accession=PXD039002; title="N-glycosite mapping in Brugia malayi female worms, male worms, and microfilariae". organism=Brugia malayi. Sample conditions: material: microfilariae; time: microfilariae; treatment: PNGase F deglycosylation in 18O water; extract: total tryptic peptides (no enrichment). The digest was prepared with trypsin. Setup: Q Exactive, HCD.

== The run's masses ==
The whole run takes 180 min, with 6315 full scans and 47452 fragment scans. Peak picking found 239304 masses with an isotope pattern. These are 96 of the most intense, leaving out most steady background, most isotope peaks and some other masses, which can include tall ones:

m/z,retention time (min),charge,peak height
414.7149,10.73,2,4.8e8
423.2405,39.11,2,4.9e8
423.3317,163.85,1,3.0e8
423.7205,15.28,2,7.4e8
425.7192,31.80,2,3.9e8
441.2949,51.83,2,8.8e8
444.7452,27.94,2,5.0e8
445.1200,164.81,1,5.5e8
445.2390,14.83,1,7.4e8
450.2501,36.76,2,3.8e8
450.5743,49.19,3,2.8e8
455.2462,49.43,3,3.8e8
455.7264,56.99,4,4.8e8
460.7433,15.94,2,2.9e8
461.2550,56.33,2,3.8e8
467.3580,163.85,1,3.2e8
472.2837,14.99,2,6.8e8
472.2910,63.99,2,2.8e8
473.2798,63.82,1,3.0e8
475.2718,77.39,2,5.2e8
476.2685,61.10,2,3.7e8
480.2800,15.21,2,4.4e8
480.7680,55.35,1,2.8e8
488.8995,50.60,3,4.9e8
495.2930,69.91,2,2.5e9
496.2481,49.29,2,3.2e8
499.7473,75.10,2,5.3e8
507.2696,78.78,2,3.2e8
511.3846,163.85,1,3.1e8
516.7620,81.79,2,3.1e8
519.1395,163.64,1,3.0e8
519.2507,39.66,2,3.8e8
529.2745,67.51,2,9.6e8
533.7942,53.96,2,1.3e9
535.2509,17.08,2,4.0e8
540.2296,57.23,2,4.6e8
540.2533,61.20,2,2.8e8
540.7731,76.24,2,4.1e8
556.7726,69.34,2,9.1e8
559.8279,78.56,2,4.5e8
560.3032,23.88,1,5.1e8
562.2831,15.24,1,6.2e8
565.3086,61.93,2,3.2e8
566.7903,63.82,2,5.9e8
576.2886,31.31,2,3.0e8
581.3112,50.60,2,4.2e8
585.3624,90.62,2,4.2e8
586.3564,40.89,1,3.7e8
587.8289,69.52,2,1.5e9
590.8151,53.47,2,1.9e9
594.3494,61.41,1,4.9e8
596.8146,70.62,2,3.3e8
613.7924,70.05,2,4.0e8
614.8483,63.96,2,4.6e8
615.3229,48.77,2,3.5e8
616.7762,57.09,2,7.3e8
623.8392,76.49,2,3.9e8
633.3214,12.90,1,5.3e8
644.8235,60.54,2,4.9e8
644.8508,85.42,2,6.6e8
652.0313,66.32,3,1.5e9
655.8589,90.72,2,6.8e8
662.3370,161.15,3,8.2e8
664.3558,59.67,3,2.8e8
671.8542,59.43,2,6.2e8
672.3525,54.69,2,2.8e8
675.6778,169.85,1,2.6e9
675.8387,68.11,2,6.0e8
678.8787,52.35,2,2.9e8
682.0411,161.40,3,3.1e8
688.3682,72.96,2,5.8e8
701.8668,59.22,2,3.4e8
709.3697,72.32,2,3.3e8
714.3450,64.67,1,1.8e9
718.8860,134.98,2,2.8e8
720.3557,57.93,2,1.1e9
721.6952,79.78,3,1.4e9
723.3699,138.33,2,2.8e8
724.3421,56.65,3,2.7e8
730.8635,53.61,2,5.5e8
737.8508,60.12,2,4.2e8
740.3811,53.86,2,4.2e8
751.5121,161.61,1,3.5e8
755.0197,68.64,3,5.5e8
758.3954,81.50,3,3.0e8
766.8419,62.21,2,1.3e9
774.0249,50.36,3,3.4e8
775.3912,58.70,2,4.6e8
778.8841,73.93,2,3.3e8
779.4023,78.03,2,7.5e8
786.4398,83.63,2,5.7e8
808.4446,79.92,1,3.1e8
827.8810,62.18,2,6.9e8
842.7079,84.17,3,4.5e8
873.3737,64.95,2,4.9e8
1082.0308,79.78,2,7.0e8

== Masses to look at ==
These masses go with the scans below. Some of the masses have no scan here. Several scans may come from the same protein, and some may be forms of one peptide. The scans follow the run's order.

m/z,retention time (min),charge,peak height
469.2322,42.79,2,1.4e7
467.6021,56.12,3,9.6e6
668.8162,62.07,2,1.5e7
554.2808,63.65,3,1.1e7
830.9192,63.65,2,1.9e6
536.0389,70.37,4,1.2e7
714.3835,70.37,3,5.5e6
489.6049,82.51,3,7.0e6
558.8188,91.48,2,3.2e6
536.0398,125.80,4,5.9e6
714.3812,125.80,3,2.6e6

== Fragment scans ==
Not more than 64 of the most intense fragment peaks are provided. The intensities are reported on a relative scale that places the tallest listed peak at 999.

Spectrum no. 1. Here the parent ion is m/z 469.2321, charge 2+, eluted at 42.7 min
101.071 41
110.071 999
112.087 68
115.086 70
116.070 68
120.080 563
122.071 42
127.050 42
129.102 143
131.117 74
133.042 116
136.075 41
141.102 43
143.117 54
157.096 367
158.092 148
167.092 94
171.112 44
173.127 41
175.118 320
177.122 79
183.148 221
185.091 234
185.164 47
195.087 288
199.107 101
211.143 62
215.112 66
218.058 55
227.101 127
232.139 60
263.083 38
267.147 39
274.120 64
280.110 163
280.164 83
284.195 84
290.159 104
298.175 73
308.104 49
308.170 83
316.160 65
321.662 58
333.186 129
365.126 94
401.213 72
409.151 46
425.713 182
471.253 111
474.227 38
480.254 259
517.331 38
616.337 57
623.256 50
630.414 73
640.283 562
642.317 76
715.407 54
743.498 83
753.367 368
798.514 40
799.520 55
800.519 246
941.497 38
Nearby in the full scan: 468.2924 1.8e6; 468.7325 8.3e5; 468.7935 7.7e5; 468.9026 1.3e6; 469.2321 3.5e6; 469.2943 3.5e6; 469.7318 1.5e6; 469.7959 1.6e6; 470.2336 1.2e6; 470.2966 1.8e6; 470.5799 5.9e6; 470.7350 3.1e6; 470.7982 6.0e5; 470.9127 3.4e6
Matches:
  SPLC(cam)FTGR [very strong, 99%]
Fragment matches:
112.087 → imm(R-NH3)
120.080 → imm(F)
133.042 → imm(C(cam))
157.096 → a2
158.092 → y1-NH3
175.118 → y1
183.148 → internal PL-CO
185.091 → b2
211.143 → internal PL
215.112 → y2-NH3
232.139 → y2
274.120 → internal LC(cam)
280.110 → internal C(cam)F-CO
280.164 → b3-H2O
298.175 → b3
308.104 → internal C(cam)F
316.160 → y3-NH3
333.186 → y3
409.151 → internal C(cam)FT
425.713 → y7++
480.254 → y4
623.256 → y5-NH3
640.283 → y5
753.367 → y6

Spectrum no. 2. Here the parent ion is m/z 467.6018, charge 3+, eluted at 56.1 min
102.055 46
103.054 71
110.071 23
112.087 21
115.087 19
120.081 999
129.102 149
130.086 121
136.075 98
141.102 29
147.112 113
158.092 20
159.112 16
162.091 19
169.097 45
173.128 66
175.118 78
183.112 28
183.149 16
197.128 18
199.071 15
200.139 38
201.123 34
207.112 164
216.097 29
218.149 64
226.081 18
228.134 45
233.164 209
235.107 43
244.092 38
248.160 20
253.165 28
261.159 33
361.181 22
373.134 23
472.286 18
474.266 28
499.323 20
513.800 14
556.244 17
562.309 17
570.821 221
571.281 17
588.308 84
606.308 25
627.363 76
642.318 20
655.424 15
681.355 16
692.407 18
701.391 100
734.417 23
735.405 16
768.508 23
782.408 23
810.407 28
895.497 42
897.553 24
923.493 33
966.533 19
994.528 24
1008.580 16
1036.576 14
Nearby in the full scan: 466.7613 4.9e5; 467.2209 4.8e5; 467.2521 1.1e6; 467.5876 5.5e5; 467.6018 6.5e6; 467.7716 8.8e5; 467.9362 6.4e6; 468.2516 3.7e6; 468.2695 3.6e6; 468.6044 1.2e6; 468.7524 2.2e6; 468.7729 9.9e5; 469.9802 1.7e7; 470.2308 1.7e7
Matches:
  FLNEELRPAIAK [very strong, 99%]
Fragment matches:
102.055 → imm(E)
112.087 → imm(R-NH3)
120.081 → imm(F)
129.102 → y1-H2O
130.086 → y1-NH3
141.102 → internal PA-CO
147.112 → y1
169.097 → internal PA
200.139 → y2-H2O
201.123 → y2-NH3
216.097 → internal NE-CO
218.149 → y2
226.081 → internal NE-H2O
228.134 → internal LN
233.164 → a2
244.092 → internal NE
261.159 → b2
373.134 → internal NEE
499.323 → y5
513.800 → y9++
562.309 → y10-NH3++
570.821 → y10++
627.363 → y11++
655.424 → y6
768.508 → y7
897.553 → y8
1008.580 → y9-H2O

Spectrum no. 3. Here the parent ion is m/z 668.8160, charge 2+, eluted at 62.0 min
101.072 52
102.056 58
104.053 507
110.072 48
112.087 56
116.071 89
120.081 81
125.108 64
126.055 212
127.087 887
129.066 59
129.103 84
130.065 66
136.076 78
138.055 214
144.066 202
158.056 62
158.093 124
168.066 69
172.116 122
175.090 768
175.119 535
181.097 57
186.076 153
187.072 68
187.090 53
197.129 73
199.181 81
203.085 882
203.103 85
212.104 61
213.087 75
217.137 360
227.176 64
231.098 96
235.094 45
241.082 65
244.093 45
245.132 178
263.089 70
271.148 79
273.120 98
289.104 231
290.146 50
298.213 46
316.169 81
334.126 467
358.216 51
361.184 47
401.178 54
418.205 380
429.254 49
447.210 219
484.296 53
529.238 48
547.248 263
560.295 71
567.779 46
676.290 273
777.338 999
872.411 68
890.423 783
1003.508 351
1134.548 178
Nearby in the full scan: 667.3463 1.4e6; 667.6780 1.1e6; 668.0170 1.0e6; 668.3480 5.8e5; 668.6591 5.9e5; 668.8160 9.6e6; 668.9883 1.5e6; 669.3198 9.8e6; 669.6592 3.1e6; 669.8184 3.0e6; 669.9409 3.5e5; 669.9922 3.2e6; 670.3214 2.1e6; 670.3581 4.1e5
Matches:
  AMMLLTEEGADR [very strong, 99%]
Fragment matches:
101.072 → internal GA-CO
102.056 → imm(E)
104.053 → imm(M)
112.087 → imm(R-NH3)
129.066 → internal GA
158.093 → y1-NH3
175.090 → a2
175.119 → y1
187.072 → internal EG
199.181 → internal LL-CO
203.085 → b2
203.103 → internal TE-CO
213.087 → internal TE-H2O
217.137 → internal ML-CO
227.176 → internal LL
231.098 → internal TE
235.094 → internal MM-CO
244.093 → internal GAD
245.132 → internal ML
263.089 → internal MM
273.120 → y2-NH3
290.146 → y2
334.126 → b3
358.216 → internal MLL
361.184 → y3
401.178 → y4-NH3
418.205 → y4
447.210 → b4
529.238 → y5-H2O
547.248 → y5
560.295 → b5
567.779 → y10++
676.290 → y6
777.338 → y7
872.411 → y8-H2O
890.423 → y8
1003.508 → y9
1134.548 → y10

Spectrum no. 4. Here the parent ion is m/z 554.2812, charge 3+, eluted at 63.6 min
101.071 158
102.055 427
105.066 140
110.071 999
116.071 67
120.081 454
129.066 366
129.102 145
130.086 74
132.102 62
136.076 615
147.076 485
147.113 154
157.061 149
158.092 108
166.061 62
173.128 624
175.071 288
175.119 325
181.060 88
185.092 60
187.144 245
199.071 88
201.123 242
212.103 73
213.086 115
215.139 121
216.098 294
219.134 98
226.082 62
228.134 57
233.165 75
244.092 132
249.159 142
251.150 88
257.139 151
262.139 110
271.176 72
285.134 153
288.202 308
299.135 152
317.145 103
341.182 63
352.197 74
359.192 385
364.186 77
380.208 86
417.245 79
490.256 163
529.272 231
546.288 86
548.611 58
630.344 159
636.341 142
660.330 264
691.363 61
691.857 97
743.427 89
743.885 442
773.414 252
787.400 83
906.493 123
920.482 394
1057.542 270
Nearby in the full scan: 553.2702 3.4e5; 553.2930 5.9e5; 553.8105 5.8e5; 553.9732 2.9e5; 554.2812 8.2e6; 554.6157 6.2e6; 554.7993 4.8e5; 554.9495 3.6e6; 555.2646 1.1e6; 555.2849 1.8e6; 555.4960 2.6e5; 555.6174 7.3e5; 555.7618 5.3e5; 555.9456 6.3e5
Matches:
  SSSQTIHFLNEELR [very strong, 99%]
Fragment matches:
101.071 → imm(Q)
102.055 → imm(E)
110.071 → imm(H)
120.081 → imm(F)
147.076 → a2
157.061 → b2-H2O
158.092 → y1-NH3
175.071 → b2
175.119 → y1
187.144 → internal TI-CO
215.139 → internal TI
216.098 → internal SQ
228.134 → internal LN
244.092 → b3-H2O
251.150 → internal IH
257.139 → internal HF-CO
271.176 → y2-NH3
285.134 → internal HF
288.202 → y2
299.135 → internal SQT-H2O
317.145 → internal SQT
352.197 → internal TIH
417.245 → y3
529.272 → y8++
546.288 → y4
636.341 → y10++
660.330 → y5
691.363 → y11-H2O++
691.857 → y11-NH3++
743.885 → y12++
773.414 → y6
787.400 → y13++
920.482 → y7
1057.542 → y8

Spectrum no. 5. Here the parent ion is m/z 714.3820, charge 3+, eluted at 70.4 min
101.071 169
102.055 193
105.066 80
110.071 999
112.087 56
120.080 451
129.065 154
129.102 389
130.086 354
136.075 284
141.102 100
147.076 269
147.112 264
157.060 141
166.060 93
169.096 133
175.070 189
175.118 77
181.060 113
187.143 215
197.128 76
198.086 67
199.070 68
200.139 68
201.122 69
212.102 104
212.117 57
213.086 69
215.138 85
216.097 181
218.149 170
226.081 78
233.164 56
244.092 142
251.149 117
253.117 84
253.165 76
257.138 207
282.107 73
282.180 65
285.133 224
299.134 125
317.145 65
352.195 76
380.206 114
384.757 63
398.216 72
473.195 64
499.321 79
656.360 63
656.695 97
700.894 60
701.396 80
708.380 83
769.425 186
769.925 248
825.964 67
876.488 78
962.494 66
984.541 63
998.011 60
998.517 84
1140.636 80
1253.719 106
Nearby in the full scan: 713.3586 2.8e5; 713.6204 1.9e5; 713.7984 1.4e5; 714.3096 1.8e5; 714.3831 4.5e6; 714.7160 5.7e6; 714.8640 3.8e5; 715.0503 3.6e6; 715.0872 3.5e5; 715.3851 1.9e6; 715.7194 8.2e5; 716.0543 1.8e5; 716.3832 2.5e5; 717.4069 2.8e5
Compared with scan 4, this peptide measures about 480.30 Da heavier. Shared peaks include scan 4's b2. Moved by the same mass, divided by the ion's charge: scan 4's y5 to 1140.636 (y10 here), y6 to 1253.719 (y11 here), y8++ to 769.425 (y13++ here), y10++ to 876.488 (y15++ here).
Matches:
  SSSQTIHFLNEELRPAIAK [very strong, 99%]
Fragment matches:
101.071 → imm(Q)
102.055 → imm(E)
110.071 → imm(H)
112.087 → imm(R-NH3)
120.080 → imm(F)
129.102 → y1-H2O
130.086 → y1-NH3
141.102 → internal PA-CO
147.076 → a2
147.112 → y1
157.060 → b2-H2O
169.096 → internal PA
175.070 → b2
187.143 → internal TI-CO
197.128 → internal TI-H2O
198.086 → internal SQ-H2O
200.139 → y2-H2O
201.122 → y2-NH3
215.138 → internal TI
216.097 → internal SQ
218.149 → y2
244.092 → b3-H2O
251.149 → internal IH
257.138 → internal HF-CO
282.180 → internal PAI
285.133 → internal HF
299.134 → internal SQT-H2O
317.145 → internal SQT
352.195 → internal TIH
384.757 → y7++
398.216 → internal IHF
473.195 → b5-H2O
499.321 → y5
656.360 → y17+++
656.695 → y17+++ isotope
700.894 → y12++
701.396 → y12++ isotope
708.380 → p-H2O+++
769.425 → y13++
769.925 → y13++ isotope
825.964 → y14++
876.488 → y15++
962.494 → b17++
998.011 → b18++
998.517 → b18++ isotope
1140.636 → y10
1253.719 → y11

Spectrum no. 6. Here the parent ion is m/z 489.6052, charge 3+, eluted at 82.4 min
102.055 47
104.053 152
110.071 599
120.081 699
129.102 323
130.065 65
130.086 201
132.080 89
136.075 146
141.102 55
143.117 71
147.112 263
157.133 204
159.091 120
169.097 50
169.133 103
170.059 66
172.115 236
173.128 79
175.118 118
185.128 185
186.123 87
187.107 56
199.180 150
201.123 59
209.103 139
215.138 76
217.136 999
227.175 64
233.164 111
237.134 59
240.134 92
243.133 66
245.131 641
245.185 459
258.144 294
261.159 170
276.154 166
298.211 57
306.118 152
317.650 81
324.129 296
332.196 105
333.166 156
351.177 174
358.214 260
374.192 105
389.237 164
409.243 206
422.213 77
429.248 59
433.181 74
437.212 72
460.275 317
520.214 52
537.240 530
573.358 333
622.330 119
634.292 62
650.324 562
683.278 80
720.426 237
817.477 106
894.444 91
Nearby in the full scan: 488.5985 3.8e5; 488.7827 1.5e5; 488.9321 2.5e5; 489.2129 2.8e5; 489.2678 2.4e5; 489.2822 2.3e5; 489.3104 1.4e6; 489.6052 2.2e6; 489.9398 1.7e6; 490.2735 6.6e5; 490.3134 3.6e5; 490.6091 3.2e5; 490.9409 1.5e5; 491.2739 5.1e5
Matches:
  NVHADLPFLALEK [very strong, 99%]
Fragment matches:
102.055 → imm(E)
110.071 → imm(H)
120.081 → imm(F)
129.102 → y1-H2O
130.086 → y1-NH3
147.112 → y1
157.133 → internal LA-CO
185.128 → internal LA
186.123 → a2
209.103 → internal HA
215.138 → internal LE-CO
233.164 → internal FL-CO
237.134 → internal VH
243.133 → internal LE
258.144 → y2-H2O
261.159 → internal FL
276.154 → y2
298.211 → internal LAL
324.129 → internal HAD
332.196 → internal FLA
333.166 → b3-H2O
351.177 → b3
358.214 → internal LPF
374.192 → b7++
389.237 → y3
409.243 → y7++
422.213 → b4
429.248 → internal PFLA
437.212 → internal HADL
460.275 → y4
520.214 → b5-NH3
537.240 → b5
573.358 → y5
622.330 → a6
650.324 → b6
720.426 → y6
817.477 → y7
894.444 → b8

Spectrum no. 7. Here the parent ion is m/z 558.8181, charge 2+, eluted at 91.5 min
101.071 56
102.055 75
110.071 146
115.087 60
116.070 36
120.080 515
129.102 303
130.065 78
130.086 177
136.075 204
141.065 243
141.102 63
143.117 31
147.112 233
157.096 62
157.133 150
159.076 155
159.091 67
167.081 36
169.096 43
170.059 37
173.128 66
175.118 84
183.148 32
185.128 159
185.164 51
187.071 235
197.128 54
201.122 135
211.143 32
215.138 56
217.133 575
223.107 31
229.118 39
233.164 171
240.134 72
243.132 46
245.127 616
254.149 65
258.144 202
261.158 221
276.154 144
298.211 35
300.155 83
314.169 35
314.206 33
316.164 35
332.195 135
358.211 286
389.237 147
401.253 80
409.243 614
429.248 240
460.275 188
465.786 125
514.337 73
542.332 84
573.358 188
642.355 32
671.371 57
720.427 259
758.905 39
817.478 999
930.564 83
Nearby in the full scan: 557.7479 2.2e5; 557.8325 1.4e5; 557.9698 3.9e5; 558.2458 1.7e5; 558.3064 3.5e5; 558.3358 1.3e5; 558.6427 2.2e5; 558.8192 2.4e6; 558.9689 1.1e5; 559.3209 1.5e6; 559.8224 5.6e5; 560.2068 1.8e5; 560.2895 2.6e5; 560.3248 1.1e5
Compared with scan 6, this peptide measures about 350.17 Da lighter. Recurring here: that scan's y1, y2, y3, y4, y5, y6, y7 and y7++. Moved by the same mass: scan 6's b5 to 187.071 (b2 here), b6 to 300.155 (b3 here).
Matches:
  ADLPFLALEK [very strong, 99%]
Fragment matches:
102.055 → imm(E)
120.080 → imm(F)
129.102 → y1-H2O
130.086 → y1-NH3
147.112 → y1
157.133 → internal LA-CO
159.076 → a2
183.148 → internal LP-CO
185.128 → internal LA
187.071 → b2
201.122 → internal DL-CO
211.143 → internal LP
215.138 → internal LE-CO
217.133 → internal PF-CO
229.118 → internal DL
233.164 → internal FL-CO
243.132 → internal LE
245.127 → internal PF
258.144 → y2-H2O
261.158 → internal FL
276.154 → y2
298.211 → internal LAL
300.155 → b3
314.169 → internal ALE
332.195 → internal FLA
358.211 → internal LPF
389.237 → y3
409.243 → y7++
429.248 → internal PFLA
460.275 → y4
465.786 → y8++
542.332 → internal PFLAL
573.358 → y5
671.371 → internal PFLALE
720.427 → y6
817.478 → y7
930.564 → y8

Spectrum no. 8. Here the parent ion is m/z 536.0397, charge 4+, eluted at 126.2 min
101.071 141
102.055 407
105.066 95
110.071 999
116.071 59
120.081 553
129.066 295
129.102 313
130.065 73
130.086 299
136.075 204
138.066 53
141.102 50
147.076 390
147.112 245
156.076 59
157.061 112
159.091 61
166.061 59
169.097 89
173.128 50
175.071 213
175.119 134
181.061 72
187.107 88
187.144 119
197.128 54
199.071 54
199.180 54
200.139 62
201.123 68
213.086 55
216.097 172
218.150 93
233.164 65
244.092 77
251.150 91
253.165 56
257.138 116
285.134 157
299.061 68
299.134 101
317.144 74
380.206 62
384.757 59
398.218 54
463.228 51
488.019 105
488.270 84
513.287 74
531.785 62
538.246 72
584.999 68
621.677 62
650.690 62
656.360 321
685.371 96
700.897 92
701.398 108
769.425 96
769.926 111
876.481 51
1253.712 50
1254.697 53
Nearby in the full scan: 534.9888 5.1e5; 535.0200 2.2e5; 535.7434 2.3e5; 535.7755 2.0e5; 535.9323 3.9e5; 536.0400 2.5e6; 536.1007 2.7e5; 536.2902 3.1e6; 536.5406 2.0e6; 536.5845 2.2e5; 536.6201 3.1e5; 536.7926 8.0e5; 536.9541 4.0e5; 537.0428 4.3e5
Same neutral mass as scan 5, in a different charge state, but 56 min later. Shared peaks include scan 5's b2, y1, y2, y7++, y11, y12++, y13++ and y17+++.
Matches:
  SSSQTIHFLNEELRPAIAK [very strong, 99%]
Fragment matches:
101.071 → imm(Q)
102.055 → imm(E)
110.071 → imm(H)
120.081 → imm(F)
129.102 → y1-H2O
130.086 → y1-NH3
141.102 → internal PA-CO
147.076 → a2
147.112 → y1
157.061 → b2-H2O
169.097 → internal PA
175.071 → b2
200.139 → y2-H2O
201.123 → y2-NH3
216.097 → internal SQ
218.150 → y2
244.092 → b3-H2O
251.150 → internal IH
257.138 → internal HF-CO
285.134 → internal HF
299.134 → internal SQT-H2O
317.144 → internal SQT
384.757 → y7++
398.218 → internal IHF
513.287 → y13+++
531.785 → p-NH3++++
656.360 → y17+++
685.371 → y18+++
700.897 → y12++
701.398 → y12++ isotope
769.425 → y13++
769.926 → y13++ isotope
1253.712 → y11

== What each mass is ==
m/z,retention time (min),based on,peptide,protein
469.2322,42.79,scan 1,SPLC(cam)FTGR,bma-adsl-1
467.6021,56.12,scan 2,FLNEELRPAIAK,bma-adsl-1
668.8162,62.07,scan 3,AMMLLTEEGADR,bma-adsl-1
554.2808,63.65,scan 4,SSSQTIHFLNEELR,bma-adsl-1
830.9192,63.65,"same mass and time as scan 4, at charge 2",SSSQTIHFLNEELR,bma-adsl-1
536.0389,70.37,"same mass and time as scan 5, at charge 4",SSSQTIHFLNEELRPAIAK,bma-adsl-1
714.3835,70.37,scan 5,SSSQTIHFLNEELRPAIAK,bma-adsl-1
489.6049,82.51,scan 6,NVHADLPFLALEK,bma-adsl-1
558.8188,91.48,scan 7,ADLPFLALEK,bma-adsl-1
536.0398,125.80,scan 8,SSSQTIHFLNEELRPAIAK,bma-adsl-1
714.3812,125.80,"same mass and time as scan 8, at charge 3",SSSQTIHFLNEELRPAIAK,bma-adsl-1

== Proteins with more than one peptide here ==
- Scans 1, 2, 3, 4, 5, 6, 7 and 8: 7 peptides of Adenylosuccinate lyase (bma-adsl-1, A0A0I9N4H5). These scans cover residues 372-396 and 443-469 of its 483 residues.